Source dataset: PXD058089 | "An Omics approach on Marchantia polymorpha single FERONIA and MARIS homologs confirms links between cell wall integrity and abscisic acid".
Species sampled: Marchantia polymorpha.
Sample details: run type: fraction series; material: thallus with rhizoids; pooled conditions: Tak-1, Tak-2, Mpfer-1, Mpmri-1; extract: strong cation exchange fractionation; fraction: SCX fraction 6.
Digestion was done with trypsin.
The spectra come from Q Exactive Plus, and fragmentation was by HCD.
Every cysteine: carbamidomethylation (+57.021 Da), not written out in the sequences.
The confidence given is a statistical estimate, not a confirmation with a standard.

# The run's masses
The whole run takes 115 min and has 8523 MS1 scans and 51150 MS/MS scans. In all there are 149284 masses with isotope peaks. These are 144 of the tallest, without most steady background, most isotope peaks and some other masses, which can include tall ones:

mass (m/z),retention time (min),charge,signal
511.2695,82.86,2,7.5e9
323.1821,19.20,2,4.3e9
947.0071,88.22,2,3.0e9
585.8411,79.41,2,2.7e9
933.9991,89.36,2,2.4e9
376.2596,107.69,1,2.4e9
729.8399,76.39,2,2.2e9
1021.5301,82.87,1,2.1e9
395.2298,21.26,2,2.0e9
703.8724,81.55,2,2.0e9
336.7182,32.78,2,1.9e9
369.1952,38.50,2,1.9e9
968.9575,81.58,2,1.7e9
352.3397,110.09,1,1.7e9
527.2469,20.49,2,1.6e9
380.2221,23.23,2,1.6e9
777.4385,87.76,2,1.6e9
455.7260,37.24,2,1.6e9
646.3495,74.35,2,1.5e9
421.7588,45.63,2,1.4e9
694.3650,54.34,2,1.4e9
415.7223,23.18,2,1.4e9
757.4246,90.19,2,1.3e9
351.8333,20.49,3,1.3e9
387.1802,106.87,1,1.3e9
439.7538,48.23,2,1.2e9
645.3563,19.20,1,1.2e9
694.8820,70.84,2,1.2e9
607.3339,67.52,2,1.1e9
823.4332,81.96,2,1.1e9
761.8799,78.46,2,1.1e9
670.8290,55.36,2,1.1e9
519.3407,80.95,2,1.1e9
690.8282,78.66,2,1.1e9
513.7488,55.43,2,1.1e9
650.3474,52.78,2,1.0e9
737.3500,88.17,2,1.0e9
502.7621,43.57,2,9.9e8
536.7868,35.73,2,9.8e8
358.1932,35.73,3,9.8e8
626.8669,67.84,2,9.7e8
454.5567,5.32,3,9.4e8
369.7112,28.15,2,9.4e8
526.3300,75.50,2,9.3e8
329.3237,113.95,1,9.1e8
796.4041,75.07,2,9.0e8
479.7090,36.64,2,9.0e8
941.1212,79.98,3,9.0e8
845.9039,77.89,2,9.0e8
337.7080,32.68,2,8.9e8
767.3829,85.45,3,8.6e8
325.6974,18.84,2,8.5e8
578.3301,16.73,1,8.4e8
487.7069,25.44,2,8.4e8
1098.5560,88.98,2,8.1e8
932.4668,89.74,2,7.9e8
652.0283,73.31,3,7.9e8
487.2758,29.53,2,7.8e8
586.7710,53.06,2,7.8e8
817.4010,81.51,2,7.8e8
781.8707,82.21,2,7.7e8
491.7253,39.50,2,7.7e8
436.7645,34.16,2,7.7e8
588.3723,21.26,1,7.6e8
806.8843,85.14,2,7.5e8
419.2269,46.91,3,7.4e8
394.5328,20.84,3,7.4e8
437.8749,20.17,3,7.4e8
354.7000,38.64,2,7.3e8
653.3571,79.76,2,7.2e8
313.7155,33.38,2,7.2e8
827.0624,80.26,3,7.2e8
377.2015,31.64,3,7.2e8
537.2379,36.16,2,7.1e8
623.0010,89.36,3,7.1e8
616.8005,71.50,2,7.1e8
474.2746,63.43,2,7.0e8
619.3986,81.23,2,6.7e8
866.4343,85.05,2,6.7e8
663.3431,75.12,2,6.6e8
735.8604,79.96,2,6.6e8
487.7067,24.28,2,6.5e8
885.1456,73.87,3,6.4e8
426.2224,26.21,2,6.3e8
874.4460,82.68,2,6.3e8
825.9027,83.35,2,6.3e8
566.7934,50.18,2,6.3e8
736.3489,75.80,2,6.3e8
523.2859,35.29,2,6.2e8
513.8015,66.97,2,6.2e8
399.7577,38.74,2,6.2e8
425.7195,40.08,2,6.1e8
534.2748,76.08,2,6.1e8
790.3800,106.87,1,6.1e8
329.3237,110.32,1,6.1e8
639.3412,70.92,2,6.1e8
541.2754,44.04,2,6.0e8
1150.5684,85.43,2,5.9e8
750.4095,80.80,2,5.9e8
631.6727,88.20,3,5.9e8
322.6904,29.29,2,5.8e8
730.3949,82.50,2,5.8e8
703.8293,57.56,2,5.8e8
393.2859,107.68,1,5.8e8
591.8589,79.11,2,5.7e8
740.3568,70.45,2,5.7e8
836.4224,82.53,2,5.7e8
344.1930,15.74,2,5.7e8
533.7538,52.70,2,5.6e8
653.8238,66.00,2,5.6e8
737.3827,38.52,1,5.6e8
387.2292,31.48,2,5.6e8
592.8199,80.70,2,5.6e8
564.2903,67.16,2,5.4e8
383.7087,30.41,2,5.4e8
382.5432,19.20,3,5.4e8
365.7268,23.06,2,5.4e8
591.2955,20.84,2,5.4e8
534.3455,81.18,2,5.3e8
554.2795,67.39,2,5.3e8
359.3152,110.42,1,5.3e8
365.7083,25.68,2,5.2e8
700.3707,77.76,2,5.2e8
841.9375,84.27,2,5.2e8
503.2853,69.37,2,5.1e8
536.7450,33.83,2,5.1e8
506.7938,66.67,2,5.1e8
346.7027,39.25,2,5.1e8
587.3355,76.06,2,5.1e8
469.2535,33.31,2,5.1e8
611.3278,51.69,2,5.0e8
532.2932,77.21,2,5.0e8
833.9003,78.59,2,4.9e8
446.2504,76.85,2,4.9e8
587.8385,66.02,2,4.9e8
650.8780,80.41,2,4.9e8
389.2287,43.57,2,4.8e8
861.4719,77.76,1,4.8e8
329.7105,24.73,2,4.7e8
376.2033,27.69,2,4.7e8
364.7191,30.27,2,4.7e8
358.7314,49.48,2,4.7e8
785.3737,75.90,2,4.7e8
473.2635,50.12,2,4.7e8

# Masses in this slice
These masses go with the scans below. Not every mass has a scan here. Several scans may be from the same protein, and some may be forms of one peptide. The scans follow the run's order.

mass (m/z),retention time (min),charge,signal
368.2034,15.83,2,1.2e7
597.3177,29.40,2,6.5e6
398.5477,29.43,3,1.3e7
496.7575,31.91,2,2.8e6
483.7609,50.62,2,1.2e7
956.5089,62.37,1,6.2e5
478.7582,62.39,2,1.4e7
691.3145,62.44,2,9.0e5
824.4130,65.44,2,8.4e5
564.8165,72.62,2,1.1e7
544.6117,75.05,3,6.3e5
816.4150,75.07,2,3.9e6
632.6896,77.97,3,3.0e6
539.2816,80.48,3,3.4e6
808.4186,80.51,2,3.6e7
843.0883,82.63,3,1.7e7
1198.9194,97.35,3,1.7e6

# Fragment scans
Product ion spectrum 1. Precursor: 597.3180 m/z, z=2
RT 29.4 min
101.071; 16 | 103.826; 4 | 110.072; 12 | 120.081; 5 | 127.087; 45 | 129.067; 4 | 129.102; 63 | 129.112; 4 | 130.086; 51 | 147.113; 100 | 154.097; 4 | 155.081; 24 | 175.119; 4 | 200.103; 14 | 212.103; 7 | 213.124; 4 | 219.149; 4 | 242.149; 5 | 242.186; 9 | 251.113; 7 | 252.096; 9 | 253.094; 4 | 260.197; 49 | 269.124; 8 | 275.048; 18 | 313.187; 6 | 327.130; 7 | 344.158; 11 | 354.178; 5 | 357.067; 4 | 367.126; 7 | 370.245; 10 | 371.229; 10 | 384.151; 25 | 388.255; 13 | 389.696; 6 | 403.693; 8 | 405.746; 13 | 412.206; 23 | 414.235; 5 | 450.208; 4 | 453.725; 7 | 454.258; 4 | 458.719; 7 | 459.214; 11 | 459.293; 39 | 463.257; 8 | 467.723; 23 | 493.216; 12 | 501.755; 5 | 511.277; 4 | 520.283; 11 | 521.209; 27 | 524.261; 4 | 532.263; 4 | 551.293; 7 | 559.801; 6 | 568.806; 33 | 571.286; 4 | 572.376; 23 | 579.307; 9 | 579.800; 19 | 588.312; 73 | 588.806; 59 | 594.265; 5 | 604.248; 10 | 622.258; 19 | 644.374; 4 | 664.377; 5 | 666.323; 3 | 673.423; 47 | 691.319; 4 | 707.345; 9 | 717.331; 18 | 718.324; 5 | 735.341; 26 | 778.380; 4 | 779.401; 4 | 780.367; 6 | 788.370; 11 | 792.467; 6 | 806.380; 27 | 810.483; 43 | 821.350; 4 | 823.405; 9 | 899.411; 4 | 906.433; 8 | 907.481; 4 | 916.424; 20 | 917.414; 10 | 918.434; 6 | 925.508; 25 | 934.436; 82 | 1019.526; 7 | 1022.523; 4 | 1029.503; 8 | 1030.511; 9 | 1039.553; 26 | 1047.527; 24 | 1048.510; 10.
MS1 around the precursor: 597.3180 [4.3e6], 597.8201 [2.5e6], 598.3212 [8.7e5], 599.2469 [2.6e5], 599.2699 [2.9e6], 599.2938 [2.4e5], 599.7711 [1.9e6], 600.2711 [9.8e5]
Top hit: GPNDHTIAQIK
How sure: high
Matched peaks: 147.113 y1, 260.197 y2, 388.255 y3, 459.293 y4, 572.376 y5, 673.423 y6, 810.483 y7, 405.746 y7 2+, 925.508 y8, 463.257 y8 2+, 1039.553 y9, 520.283 y9 2+, 568.806 y10 2+, 155.081 b2, 269.124 b3, 384.151 b4, 521.209 b5, 622.258 b6, 735.341 b7, 806.380 b8, 403.693 b8 2+, 934.436 b9, 467.723 b9 2+, 1047.527 b10, 524.261 b10 2+, 129.102 y1-H2O, 130.086 y1-NH3, 242.186 y2-H2O, 370.245 y3-H2O, 371.229 y3-NH3, 792.467 y7-H2O, 454.258 y8-H2O 2+, 1022.523 y9-NH3, 511.277 y9-H2O 2+, 559.801 y10-H2O 2+, 251.113 b3-H2O, 252.096 b3-NH3, 367.126 b4-NH3, 604.248 b6-H2O, 717.331 b7-H2O, 788.370 b8-H2O, 916.424 b9-H2O, 917.414 b9-NH3, 458.719 b9-H2O 2+, 459.214 b9-NH3 2+, 1029.503 b10-H2O, 127.087 a2, 493.216 a5, 594.265 a6, 707.345 a7, 778.380 a8, 1019.526 a10, 588.312 precursor-H2O 2+, 588.806 precursor-NH3 2+, 200.103 internal AQ, 212.103 internal PN, 242.149 internal QI, 253.094 internal DH, 313.187 internal IAQ, 327.130 internal PND, 414.235 internal TIAQ, 101.071 imm. Q, 110.072 imm. H, 1030.511 b10-H2O isotope

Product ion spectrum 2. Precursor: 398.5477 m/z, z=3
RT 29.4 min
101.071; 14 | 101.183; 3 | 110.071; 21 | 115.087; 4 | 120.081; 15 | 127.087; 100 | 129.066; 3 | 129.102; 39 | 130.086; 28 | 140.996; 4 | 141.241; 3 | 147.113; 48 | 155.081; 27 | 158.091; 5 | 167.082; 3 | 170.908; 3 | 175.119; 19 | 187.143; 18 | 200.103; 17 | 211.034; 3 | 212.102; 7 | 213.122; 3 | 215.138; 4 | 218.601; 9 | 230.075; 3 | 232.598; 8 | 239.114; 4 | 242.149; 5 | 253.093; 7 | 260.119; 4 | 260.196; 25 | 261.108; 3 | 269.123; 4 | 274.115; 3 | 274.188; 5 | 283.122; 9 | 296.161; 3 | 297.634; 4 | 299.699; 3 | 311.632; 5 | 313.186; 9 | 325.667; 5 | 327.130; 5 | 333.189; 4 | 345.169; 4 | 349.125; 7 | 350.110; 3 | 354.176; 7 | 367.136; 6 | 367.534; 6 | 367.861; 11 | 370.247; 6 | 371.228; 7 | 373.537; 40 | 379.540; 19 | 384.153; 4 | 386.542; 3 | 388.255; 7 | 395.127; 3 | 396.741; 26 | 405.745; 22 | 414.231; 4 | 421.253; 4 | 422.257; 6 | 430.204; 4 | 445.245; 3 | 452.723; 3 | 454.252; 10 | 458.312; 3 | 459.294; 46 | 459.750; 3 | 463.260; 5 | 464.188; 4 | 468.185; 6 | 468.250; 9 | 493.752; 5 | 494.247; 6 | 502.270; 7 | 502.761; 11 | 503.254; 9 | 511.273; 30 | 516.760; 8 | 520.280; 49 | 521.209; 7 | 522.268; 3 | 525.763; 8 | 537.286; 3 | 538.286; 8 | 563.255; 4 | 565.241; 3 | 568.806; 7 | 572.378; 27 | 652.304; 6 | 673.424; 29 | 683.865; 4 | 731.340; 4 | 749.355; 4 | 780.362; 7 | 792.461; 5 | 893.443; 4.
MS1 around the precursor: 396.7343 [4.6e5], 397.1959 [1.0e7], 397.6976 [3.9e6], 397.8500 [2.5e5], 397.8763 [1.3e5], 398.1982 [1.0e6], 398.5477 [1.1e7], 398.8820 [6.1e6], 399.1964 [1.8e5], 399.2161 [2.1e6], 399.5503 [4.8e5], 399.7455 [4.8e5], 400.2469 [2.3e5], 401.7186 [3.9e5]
The same neutral mass as scan 1, at another charge and at about the same time. Shared peaks include that scan's y3, y4, y5, y6, y7 2+, y8 2+, y9 2+ and y10 2+.
Top hit: GPNDHTIAQIK
How sure: high
Matched peaks: 147.113 y1, 260.196 y2, 388.255 y3, 459.294 y4, 572.378 y5, 673.424 y6, 405.745 y7 2+, 463.260 y8 2+, 520.280 y9 2+, 568.806 y10 2+, 379.540 y10 3+, 155.081 b2, 269.123 b3, 384.153 b4, 521.209 b5, 261.108 b5 2+, 311.632 b6 2+, 129.102 y1-H2O, 130.086 y1-NH3, 370.247 y3-H2O, 371.228 y3-NH3, 396.741 y7-H2O 2+, 454.252 y8-H2O 2+, 511.273 y9-H2O 2+, 127.087 a2, 187.143 internal TI-CO, 200.103 internal AQ, 212.102 internal PN, 215.138 internal TI, 230.075 internal ND, 239.114 internal HT, 242.149 internal QI, 253.093 internal DH, 313.186 internal IAQ, 327.130 internal PND, 367.136 internal NDH, 464.188 internal PNDH, 468.185 internal NDHT, 101.071 imm. Q, 110.071 imm. H

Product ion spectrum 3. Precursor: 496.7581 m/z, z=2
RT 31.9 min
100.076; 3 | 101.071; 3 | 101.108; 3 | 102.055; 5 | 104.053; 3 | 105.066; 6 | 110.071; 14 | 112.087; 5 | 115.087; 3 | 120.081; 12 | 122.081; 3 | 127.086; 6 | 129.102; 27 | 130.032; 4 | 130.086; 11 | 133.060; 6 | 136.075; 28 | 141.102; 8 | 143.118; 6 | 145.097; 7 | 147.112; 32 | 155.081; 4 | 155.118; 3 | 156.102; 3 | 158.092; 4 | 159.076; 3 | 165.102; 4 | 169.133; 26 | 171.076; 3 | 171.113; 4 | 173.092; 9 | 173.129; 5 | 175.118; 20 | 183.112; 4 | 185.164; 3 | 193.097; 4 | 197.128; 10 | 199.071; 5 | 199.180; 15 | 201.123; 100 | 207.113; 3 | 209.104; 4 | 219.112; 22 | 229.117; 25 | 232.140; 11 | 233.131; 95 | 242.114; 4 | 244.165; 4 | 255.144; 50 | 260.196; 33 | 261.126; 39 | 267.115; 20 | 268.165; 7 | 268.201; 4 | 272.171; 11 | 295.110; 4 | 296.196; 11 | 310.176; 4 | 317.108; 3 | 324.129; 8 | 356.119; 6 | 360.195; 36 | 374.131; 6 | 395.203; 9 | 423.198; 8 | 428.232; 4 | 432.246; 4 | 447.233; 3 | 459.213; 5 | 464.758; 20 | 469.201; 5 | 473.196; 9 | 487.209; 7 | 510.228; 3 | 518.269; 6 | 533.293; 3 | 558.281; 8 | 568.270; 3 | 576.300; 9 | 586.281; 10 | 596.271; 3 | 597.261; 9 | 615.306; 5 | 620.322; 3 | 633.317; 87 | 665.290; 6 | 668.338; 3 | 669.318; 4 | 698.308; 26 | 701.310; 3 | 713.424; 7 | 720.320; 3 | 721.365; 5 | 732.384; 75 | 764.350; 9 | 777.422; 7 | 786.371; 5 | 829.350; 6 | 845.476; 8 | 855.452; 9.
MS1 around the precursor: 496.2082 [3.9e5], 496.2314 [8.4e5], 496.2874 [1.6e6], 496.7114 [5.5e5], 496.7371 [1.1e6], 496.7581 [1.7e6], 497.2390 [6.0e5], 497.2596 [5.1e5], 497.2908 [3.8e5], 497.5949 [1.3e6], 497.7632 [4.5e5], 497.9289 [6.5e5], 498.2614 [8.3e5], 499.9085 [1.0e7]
Top hit: M[+15.9949]LVGGSGDIK
How sure: high
Matched peaks: 147.112 y1, 260.196 y2, 432.246 y4, 576.300 y6, 633.317 y7, 732.384 y8, 845.476 y9, 261.126 b2, 360.195 b3, 129.102 y1-H2O, 130.086 y1-NH3, 558.281 y6-H2O, 615.306 y7-H2O, 197.128 b2-CH4SO, 296.196 b3-CH4SO, 669.318 b8-CH4SO, 233.131 a2, 464.758 precursor-CH4SO 2+, 317.108 internal GSGD, 101.108 imm. K, 104.053 imm. M

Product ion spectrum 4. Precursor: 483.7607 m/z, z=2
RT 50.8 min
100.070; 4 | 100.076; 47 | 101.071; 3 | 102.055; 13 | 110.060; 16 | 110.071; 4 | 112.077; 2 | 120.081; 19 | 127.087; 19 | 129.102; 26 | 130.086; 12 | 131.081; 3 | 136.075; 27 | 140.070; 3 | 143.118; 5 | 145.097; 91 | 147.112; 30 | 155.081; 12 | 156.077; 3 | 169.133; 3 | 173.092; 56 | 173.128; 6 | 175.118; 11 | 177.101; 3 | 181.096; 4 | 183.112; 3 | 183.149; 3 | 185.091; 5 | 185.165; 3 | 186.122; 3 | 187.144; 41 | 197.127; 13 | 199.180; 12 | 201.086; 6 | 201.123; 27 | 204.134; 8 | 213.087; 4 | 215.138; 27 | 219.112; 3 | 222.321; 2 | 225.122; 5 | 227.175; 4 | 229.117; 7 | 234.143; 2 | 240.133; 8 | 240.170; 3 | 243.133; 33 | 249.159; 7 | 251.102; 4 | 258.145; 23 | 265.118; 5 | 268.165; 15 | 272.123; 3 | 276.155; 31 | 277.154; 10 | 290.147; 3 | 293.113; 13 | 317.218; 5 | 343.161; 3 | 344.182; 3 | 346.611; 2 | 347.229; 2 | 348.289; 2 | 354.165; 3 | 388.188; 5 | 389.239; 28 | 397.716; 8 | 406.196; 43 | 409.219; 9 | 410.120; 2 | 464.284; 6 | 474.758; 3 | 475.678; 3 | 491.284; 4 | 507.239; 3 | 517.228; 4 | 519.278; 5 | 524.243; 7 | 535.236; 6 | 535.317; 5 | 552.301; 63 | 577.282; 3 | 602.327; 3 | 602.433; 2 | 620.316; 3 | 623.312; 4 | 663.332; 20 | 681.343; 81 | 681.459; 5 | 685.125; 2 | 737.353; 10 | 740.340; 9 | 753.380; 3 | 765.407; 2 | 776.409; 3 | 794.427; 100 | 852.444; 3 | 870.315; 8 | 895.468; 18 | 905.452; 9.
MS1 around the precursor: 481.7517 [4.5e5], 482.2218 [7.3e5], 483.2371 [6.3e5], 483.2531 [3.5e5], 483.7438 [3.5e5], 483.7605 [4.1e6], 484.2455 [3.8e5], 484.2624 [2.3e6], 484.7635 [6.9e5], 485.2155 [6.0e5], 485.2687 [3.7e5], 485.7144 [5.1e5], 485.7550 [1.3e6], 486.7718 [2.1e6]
Top hit: ATLEYLEK
How sure: high
Matched peaks: 147.112 y1, 276.155 y2, 389.239 y3, 552.301 y4, 681.343 y5, 794.427 y6, 397.716 y6 2+, 895.468 y7, 173.092 b2, 129.102 y1-H2O, 130.086 y1-NH3, 258.145 y2-H2O, 663.332 y5-H2O, 155.081 b2-H2O, 268.165 b3-H2O, 145.097 a2, 474.758 precursor-H2O 2+, 187.144 internal TL-CO, 197.127 internal TL-H2O, 215.138 internal TL, 225.122 internal LE-H2O, 243.133 internal LE, 249.159 internal YL-CO, 265.118 internal EY-CO, 277.154 internal YL, 293.113 internal EY, 344.182 internal TLE, 388.188 internal LEY-H2O, 406.196 internal LEY, 519.278 internal LEYL, 535.236 internal EYLE, 102.055 imm. E, 136.075 imm. Y

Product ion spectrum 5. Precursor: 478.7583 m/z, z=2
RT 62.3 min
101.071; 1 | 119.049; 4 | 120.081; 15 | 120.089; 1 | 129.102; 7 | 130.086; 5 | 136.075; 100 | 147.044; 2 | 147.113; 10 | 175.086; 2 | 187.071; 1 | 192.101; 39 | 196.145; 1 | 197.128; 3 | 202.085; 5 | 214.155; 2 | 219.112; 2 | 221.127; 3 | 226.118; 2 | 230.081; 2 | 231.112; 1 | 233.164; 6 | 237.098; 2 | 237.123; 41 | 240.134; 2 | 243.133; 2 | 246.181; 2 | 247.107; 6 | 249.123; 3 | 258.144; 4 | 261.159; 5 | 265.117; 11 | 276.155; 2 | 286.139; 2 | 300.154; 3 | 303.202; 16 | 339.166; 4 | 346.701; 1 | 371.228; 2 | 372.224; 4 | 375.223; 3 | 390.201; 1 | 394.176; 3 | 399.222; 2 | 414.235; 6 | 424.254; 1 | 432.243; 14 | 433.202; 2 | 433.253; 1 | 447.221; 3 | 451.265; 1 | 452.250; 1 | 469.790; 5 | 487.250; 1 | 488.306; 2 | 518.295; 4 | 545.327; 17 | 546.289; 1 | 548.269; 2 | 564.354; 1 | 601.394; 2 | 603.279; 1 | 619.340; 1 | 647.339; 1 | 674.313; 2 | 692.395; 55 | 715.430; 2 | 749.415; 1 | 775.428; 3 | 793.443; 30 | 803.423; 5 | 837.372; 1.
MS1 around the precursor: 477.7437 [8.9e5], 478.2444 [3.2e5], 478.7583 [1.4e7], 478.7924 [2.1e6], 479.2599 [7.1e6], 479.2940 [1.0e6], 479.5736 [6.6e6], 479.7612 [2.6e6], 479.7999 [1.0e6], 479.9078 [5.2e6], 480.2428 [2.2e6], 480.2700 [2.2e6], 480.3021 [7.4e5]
Top hit: YTFIEGVK
How sure: high
Matched peaks: 147.113 y1, 246.181 y2, 303.202 y3, 432.243 y4, 545.327 y5, 692.395 y6, 346.701 y6 2+, 793.443 y7, 265.117 b2, 129.102 y1-H2O, 130.086 y1-NH3, 414.235 y4-H2O, 775.428 y7-H2O, 247.107 b2-H2O, 394.176 b3-H2O, 237.123 a2, 187.071 internal EG, 221.127 internal TF-CO, 231.112 internal TF-H2O, 233.164 internal FI-CO, 243.133 internal IE, 249.123 internal TF, 261.159 internal FI, 286.139 internal EGV, 300.154 internal IEG, 390.201 internal FIE, 399.222 internal IEGV, 447.221 internal FIEG, 120.081 imm. F, 136.075 imm. Y
Apparently also in the isolation window: KPDFDAYIDPQK [z=3] - 372.224 y3, 487.250 y4, 603.279 b5, 674.313 b6, 837.372 b7

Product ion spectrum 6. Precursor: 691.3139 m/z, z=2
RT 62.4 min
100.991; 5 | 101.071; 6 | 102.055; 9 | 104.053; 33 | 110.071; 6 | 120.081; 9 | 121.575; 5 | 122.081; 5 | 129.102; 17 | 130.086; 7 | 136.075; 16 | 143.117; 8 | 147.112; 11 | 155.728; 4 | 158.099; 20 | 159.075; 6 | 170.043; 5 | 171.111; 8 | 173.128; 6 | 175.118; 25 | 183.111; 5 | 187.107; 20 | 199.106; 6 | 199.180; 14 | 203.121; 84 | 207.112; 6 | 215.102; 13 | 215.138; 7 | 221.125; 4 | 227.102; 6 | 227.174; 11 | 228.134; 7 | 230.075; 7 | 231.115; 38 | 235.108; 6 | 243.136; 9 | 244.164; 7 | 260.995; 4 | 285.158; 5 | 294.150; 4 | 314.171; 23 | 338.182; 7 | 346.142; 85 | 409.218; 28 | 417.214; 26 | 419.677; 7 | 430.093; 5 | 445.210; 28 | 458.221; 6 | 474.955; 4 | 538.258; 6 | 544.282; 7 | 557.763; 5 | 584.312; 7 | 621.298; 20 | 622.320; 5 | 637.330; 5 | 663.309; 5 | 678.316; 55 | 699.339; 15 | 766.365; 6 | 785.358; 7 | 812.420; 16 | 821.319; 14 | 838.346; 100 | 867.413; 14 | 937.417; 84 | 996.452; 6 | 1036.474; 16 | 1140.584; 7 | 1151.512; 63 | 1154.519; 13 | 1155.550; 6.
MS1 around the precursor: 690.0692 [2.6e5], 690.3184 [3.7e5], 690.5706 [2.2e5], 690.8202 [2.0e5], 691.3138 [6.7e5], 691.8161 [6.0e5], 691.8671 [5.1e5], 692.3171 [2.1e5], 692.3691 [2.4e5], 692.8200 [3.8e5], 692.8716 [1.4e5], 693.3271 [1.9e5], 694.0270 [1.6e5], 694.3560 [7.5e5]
Top hit: MVDVVCGPDAYR
How sure: high
Matched peaks: 175.118 y1, 338.182 y2, 409.218 y3, 621.298 y5, 678.316 y6, 838.346 y7, 419.677 y7 2+, 937.417 y8, 1151.512 y10, 231.115 b2, 346.142 b3, 445.210 b4, 544.282 b5, 821.319 y7-NH3, 203.121 a2, 417.214 a4, 187.107 internal VD-CO, 207.112 internal AY-CO, 215.102 internal VD, 235.108 internal AY, 314.171 internal VDV, 104.053 imm. M, 136.075 imm. Y
Apparently also in the isolation window: LENTLLDGSPAPR [z=2] - 458.221 b4, 584.312 y6, 699.339 y7, 812.420 y8

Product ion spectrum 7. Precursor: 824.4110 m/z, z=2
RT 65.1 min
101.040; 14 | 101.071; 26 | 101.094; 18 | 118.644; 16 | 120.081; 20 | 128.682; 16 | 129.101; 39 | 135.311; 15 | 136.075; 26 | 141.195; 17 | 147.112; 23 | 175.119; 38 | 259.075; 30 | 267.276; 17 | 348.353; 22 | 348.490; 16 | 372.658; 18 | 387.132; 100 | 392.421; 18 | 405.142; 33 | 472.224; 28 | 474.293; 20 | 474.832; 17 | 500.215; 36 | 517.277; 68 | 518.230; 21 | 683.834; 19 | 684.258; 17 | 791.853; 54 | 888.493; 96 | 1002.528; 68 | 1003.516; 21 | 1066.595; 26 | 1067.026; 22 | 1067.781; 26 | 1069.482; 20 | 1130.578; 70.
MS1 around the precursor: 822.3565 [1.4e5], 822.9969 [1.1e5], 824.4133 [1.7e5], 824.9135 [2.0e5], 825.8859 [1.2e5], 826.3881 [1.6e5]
Top hit: EM[+15.9949]QIQNPTAIM[+15.9949]IAR
How sure: fairly high
Matched peaks: 175.119 y1, 888.493 y8, 1002.528 y9, 1130.578 y10, 405.142 b3, 518.230 b4, 1066.595 y10-CH4SO, 259.075 b2-H2O, 387.132 b3-H2O, 500.215 b4-H2O, 101.071 imm. Q

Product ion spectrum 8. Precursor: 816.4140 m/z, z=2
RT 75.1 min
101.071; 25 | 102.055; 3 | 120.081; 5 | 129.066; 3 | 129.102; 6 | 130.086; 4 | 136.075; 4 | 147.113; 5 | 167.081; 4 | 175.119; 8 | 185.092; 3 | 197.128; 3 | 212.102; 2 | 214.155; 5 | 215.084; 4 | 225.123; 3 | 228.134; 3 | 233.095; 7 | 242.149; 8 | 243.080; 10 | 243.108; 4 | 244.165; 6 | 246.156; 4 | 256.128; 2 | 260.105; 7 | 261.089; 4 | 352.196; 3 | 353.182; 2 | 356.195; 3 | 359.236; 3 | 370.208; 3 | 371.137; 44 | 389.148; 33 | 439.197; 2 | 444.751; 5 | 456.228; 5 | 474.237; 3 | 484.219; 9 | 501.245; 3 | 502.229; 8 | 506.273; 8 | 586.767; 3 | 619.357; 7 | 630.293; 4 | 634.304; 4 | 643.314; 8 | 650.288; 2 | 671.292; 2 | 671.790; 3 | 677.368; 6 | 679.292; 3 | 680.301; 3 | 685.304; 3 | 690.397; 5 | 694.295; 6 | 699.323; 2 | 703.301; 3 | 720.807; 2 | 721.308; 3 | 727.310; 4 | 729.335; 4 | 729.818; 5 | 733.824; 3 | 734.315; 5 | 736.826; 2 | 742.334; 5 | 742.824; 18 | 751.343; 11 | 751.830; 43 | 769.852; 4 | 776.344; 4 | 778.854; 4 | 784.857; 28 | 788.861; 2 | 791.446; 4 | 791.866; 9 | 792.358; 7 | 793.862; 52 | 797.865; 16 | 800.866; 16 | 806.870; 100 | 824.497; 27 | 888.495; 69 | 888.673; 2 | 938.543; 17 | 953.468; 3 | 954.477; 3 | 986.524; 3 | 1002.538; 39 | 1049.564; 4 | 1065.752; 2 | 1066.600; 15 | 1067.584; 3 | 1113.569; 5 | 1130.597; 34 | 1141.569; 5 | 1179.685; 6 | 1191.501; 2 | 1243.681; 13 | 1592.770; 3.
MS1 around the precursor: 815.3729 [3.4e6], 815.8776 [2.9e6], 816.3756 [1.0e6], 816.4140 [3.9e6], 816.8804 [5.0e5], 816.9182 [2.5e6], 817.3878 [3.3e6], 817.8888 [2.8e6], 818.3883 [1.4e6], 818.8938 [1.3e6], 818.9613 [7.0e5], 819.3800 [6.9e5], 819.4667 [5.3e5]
Relative to scan 7, the neutral mass is about 15.99 Da lighter. The peaks in common include scan 7's y1, y8, y9 and y10. Shifted by that mass: scan 7's b3 to 389.148, b4 to 502.229.
Top hit: EMQIQNPTAIM[+15.9949]IAR
How sure: high
Matched peaks: 175.119 y1, 246.156 y2, 359.236 y3, 506.273 y4, 619.357 y5, 690.397 y6, 791.446 y7, 888.495 y8, 444.751 y8 2+, 1002.538 y9, 1130.597 y10, 1243.681 y11, 261.089 b2, 389.148 b3, 502.229 b4, 630.293 b5, 824.497 y8-CH4SO, 938.543 y9-CH4SO, 1066.600 y10-CH4SO, 1113.569 y10-NH3, 1179.685 y11-CH4SO, 677.368 y12-H2O 2+, 243.080 b2-H2O, 371.137 b3-H2O, 484.219 b4-H2O, 727.310 b6-NH3, 102.055 a1, 233.095 a2, 474.237 a4, 356.195 internal IQN, 370.208 internal QIQ, 501.245 internal MQIQ, 101.071 imm. Q

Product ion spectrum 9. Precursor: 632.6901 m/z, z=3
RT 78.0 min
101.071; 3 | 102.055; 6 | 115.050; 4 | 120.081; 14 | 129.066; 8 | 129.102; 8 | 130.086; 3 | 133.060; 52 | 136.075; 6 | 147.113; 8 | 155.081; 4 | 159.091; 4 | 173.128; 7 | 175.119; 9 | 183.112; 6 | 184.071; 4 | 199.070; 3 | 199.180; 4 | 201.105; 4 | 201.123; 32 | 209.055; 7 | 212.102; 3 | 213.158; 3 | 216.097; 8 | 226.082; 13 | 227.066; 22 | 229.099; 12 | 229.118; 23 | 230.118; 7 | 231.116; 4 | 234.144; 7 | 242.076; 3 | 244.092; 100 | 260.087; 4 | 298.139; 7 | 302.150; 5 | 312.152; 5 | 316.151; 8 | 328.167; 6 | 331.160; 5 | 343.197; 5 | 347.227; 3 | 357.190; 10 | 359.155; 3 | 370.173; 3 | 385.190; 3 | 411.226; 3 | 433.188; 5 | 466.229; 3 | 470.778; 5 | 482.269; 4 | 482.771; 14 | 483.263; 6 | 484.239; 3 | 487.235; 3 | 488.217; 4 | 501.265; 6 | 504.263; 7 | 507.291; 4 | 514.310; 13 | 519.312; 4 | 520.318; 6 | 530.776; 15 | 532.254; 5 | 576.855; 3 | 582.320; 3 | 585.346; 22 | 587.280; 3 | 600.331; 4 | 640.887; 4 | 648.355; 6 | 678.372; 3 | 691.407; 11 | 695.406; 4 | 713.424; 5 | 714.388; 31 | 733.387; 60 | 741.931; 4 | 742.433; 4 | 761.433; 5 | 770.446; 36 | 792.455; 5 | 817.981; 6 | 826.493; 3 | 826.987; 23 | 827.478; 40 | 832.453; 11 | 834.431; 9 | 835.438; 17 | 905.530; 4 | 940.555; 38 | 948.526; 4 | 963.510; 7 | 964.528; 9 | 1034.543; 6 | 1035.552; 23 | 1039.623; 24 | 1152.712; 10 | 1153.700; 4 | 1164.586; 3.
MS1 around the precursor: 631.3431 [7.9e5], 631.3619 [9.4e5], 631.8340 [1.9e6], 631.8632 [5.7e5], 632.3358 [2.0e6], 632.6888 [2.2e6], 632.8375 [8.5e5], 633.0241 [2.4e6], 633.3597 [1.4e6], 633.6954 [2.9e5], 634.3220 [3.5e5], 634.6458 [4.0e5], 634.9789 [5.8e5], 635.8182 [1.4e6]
Top hit: DQLGTTQLVLIEAPNKR
How sure: high
Matched peaks: 175.119 y1, 514.310 y4, 585.346 y5, 714.388 y6, 827.478 y7, 940.555 y8, 470.778 y8 2+, 1039.623 y9, 520.318 y9 2+, 1152.712 y10, 576.855 y10 2+, 640.887 y11 2+, 691.407 y12 2+, 741.931 y13 2+, 770.446 y14 2+, 826.987 y15 2+, 244.092 b2, 761.433 y14-H2O 2+, 817.981 y15-H2O 2+, 226.082 b2-H2O, 227.066 b2-NH3, 216.097 a2, 948.526 precursor 2+, 212.102 internal PN, 213.158 internal LV, 298.139 internal EAP, 331.160 internal TTQ, 343.197 internal TQL, 411.226 internal IEAP, 101.071 imm. Q, 102.055 imm. E, 742.433 y13 2+ isotope
Apparently also in the isolation window: FGPMVPEGGFVK [z=2] - 147.113 y1, 302.150 b3, 433.188 b4, 507.291 y5, 532.254 b5, 733.387 y7, 832.453 y8

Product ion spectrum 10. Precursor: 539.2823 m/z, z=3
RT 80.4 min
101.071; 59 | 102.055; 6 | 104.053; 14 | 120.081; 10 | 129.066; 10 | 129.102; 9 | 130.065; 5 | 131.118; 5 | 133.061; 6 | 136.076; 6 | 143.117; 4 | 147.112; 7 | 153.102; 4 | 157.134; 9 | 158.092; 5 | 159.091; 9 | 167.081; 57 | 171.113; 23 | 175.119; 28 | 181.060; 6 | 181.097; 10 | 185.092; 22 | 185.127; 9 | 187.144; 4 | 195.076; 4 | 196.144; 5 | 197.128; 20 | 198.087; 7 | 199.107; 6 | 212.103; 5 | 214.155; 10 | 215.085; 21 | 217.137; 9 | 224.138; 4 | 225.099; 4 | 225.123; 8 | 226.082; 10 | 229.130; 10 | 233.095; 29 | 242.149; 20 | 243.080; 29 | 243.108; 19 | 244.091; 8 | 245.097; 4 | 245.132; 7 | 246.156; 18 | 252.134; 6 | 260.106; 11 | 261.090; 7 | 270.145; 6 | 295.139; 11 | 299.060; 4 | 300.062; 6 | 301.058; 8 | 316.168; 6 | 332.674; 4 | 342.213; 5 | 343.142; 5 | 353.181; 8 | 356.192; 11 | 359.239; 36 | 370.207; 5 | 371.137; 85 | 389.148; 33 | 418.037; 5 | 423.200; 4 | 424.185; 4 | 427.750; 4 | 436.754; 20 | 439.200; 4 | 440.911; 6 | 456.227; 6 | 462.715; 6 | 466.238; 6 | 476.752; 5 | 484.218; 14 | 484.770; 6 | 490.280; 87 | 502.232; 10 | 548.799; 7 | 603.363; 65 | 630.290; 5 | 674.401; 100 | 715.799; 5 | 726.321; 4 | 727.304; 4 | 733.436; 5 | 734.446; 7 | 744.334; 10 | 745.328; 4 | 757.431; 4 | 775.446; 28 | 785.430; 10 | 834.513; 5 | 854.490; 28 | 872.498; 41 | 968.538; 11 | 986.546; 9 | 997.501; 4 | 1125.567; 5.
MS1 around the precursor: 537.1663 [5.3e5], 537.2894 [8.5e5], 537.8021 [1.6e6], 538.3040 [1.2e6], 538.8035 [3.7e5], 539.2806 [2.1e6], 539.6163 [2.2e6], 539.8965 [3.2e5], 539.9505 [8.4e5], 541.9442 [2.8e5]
Compared with scan 8, this peptide measures about 15.99 Da lighter. Recurring here: that scan's b2, b3, b4, b5, y1, y2 and y3. Shifted by that mass: that scan's y4 to 490.280, y5 to 603.363, y6 to 674.401, y7 to 775.446, y8 to 872.498.
Top hit: EMQIQNPTAIMIAR
How sure: high
Matched peaks: 175.119 y1, 246.156 y2, 359.239 y3, 490.280 y4, 603.363 y5, 674.401 y6, 775.446 y7, 872.498 y8, 436.754 y8 2+, 986.546 y9, 261.090 b2, 389.148 b3, 502.232 b4, 630.290 b5, 744.334 b6, 158.092 y1-NH3, 229.130 y2-NH3, 342.213 y3-NH3, 757.431 y7-H2O, 854.490 y8-H2O, 427.750 y8-H2O 2+, 968.538 y9-H2O, 484.770 y9-H2O 2+, 548.799 y10-H2O 2+, 243.080 b2-H2O, 371.137 b3-H2O, 484.218 b4-H2O, 726.321 b6-H2O, 727.304 b6-NH3, 102.055 a1, 233.095 a2, 157.134 internal AI-CO, 171.113 internal PT-CO, 181.097 internal PT-H2O, 185.127 internal AI, 199.107 internal PT, 212.103 internal NP, 214.155 internal QI-CO, 217.137 internal IM-CO, 242.149 internal QI, 243.108 internal QN, 245.132 internal IM, 252.134 internal PTA-H2O, 260.106 internal MQ, 270.145 internal PTA, 316.168 internal AIM, 356.192 internal IQN, 370.207 internal QIQ, 101.071 imm. Q, 104.053 imm. M

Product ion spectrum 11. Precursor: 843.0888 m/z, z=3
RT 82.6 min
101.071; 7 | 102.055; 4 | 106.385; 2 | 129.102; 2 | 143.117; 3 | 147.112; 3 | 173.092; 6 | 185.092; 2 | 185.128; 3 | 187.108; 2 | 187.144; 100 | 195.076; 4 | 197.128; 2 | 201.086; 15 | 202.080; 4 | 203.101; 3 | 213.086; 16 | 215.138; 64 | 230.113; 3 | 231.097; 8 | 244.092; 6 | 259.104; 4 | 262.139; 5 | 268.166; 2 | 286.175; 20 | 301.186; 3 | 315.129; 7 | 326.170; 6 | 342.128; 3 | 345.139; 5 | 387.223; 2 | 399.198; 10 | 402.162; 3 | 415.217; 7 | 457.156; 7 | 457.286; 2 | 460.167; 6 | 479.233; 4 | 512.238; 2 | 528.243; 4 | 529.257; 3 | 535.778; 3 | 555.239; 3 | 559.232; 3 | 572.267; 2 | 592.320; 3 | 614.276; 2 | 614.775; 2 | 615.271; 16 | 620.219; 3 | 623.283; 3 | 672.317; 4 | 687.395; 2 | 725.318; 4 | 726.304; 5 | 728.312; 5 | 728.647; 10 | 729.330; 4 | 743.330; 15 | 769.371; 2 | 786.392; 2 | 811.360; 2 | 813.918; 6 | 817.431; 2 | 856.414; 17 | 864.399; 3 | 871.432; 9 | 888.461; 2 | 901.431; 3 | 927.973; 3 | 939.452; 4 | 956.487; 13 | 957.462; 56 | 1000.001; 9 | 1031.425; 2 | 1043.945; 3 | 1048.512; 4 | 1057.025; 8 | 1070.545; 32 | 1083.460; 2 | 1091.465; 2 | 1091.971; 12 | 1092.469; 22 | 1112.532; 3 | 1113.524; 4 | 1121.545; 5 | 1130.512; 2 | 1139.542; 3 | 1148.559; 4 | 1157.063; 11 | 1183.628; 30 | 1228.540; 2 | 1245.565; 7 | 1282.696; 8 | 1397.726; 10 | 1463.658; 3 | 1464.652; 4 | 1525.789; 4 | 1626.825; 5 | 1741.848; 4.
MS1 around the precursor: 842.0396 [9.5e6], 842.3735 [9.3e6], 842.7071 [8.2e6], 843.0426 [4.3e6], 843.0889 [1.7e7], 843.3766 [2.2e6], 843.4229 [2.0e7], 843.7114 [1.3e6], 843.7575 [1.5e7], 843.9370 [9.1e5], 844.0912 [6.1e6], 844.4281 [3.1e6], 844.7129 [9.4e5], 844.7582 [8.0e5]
Top hit: TLAENSGLDTQDVLITLQSEHDK
How sure: high
Matched peaks: 147.112 y1, 262.139 y2, 399.198 y3, 528.243 y4, 615.271 y5, 743.330 y6, 856.414 y7, 957.462 y8, 479.233 y8 2+, 1070.545 y9, 535.778 y9 2+, 1183.628 y10, 592.320 y10 2+, 1282.696 y11, 1397.726 y12, 1525.789 y13, 1626.825 y14, 813.918 y14 2+, 1741.848 y15, 871.432 y15 2+, 927.973 y16 2+, 956.487 y17 2+, 1000.001 y18 2+, 1057.025 y19 2+, 1121.545 y20 2+, 1157.063 y21 2+, 215.138 b2, 286.175 b3, 415.217 b4, 529.257 b5, 786.392 b8, 901.431 b9, 1245.565 b12, 129.102 y1-H2O, 725.318 y6-H2O, 726.304 y6-NH3, 939.452 y8-H2O, 1048.512 y19-NH3 2+, 197.128 b2-H2O, 268.166 b3-H2O, 512.238 b5-NH3, 769.371 b8-NH3, 1228.540 b12-NH3, 187.144 a2, 387.223 a4, 173.092 internal AE-CO, 185.128 internal LA, 201.086 internal AE, 202.080 internal NS, 230.113 internal TQ, 244.092 internal EN, 259.104 internal NSG, 315.129 internal AEN, 345.139 internal DTQ, 402.162 internal AENS, 460.167 internal DTQD, 101.071 imm. Q, 102.055 imm. E

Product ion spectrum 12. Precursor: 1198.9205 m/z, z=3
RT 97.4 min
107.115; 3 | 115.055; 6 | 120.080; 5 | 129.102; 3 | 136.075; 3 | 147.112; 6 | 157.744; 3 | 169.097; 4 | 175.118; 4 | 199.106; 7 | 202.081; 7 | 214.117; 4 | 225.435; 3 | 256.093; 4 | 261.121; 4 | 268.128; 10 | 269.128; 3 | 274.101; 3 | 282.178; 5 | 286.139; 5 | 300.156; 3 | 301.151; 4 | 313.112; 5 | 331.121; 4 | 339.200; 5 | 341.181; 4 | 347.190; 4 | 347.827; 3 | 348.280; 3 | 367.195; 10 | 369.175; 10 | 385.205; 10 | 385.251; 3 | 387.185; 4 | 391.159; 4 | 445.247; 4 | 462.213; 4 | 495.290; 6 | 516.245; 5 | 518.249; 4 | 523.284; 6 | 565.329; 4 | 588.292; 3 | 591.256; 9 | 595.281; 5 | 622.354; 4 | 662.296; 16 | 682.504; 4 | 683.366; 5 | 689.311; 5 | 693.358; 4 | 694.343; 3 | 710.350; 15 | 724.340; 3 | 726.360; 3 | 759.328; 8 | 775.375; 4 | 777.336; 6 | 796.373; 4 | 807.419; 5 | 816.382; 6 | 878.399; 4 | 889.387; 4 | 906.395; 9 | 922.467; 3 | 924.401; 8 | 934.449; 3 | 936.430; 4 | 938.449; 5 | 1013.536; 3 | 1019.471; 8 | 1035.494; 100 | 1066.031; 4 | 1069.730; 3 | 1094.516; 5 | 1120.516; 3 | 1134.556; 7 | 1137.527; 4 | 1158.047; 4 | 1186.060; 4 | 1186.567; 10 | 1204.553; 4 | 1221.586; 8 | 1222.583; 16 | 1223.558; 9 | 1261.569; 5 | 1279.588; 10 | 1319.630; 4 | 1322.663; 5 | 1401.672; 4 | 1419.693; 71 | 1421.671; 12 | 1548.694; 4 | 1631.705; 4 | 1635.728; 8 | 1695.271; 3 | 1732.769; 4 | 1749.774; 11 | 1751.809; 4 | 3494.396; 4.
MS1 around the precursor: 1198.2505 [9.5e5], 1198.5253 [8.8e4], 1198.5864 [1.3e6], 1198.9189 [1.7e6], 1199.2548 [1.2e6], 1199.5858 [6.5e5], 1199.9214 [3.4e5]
Top hit: EGSIFQDFLGQGPSPALVNSEPTSVPYLAEDAEK as its M+2 isotope
How sure: medium
Not ruled out: EGSIFQDFLGQGPSPALVN[+0.9840]SEPTSVPYLAEDAEK as its M+1 isotope (very low)
Matched peaks for the leading candidate: 147.112 y1, 347.190 y3, 462.213 y4, 591.256 y5, 662.296 y6, 775.375 y7, 938.449 y8, 1035.494 y9, 518.249 y9 2+, 1134.556 y10, 1221.586 y11, 1322.663 y12, 1419.693 y13, 710.350 y13 2+, 1749.774 y16, 1186.060 y23 2+, 274.101 b3, 387.185 b4, 777.336 b7, 924.401 b8, 1094.516 b10, 1222.583 b11, 1279.588 b12, 129.102 y1-H2O, 1401.672 y13-H2O, 1732.769 y16-NH3, 256.093 b3-H2O, 369.175 b4-H2O, 516.245 b5-H2O, 759.328 b7-H2O, 906.395 b8-H2O, 1019.471 b9-H2O, 1204.553 b11-H2O, 1261.569 b12-H2O, 169.097 internal PA, 199.106 internal PT, 202.081 internal NS, 214.117 internal VN, 261.121 internal PY, 268.128 internal PTS-H2O, 282.178 internal PAL, 286.139 internal PTS, 301.151 internal VNS, 313.112 internal NSE-H2O, 331.121 internal NSE, 385.205 internal PTSV, 391.159 internal FQD, 495.290 internal PALVN, 565.329 internal PSPALV, 689.311 internal PYLAED, 120.080 imm. F, 136.075 imm. Y, 1186.567 y23 2+ isotope

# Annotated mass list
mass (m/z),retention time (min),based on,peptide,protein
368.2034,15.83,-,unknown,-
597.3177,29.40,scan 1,GPNDHTIAQIK,T-complex protein 1 subunit zeta (A0A176VNV5)
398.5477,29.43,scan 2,GPNDHTIAQIK,T-complex protein 1 subunit zeta (A0A176VNV5)
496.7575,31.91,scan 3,M[+15.9949]LVGGSGDIK,T-complex protein 1 subunit zeta (A0A176VNV5)
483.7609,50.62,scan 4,ATLEYLEK,T-complex protein 1 subunit zeta (A0A176VNV5)
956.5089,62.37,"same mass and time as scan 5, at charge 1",YTFIEGVK,T-complex protein 1 subunit zeta (A0A176VNV5)
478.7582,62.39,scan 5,YTFIEGVK,T-complex protein 1 subunit zeta (A0A176VNV5)
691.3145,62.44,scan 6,MVDVVCGPDAYR,CDK5RAP1-like protein (A0A176W5D9)
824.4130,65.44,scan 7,EM[+15.9949]QIQNPTAIM[+15.9949]IAR,T-complex protein 1 subunit zeta (A0A176VNV5)
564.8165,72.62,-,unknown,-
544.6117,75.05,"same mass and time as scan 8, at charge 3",EMQIQNPTAIM[+15.9949]IAR,T-complex protein 1 subunit zeta (A0A176VNV5)
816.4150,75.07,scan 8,EMQIQNPTAIM[+15.9949]IAR,T-complex protein 1 subunit zeta (A0A176VNV5)
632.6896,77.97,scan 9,DQLGTTQLVLIEAPNKR,CDK5RAP1-like protein (A0A176W5D9)
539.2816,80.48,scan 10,EMQIQNPTAIMIAR,T-complex protein 1 subunit zeta (A0A176VNV5)
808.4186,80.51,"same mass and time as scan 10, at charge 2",EMQIQNPTAIMIAR,T-complex protein 1 subunit zeta (A0A176VNV5)
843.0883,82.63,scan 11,TLAENSGLDTQDVLITLQSEHDK,T-complex protein 1 subunit zeta (A0A176VNV5)
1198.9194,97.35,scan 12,EGSIFQDFLGQGPSPALVNSEPTSVPYLAEDAEK as its M+2 isotope (uncertain),CDK5RAP1-like protein (A0A176W5D9)

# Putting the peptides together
- Scans 1, 2, 3, 4, 5, 7, 8, 10 and 11: 6 peptides of T-complex protein 1 subunit zeta (AXG93_777s1070, A0A176VNV5). These scans cover residues 113-122, 133-146, 196-203, 431-438, 449-459 and 522-544 of its 603 residues.
- Scans 6, 9 and 12: 3 peptides of CDK5RAP1-like protein (AXG93_4492s1390, A0A176W5D9). These scans cover residues 126-159, 271-282 and 591-607 of its 706 residues.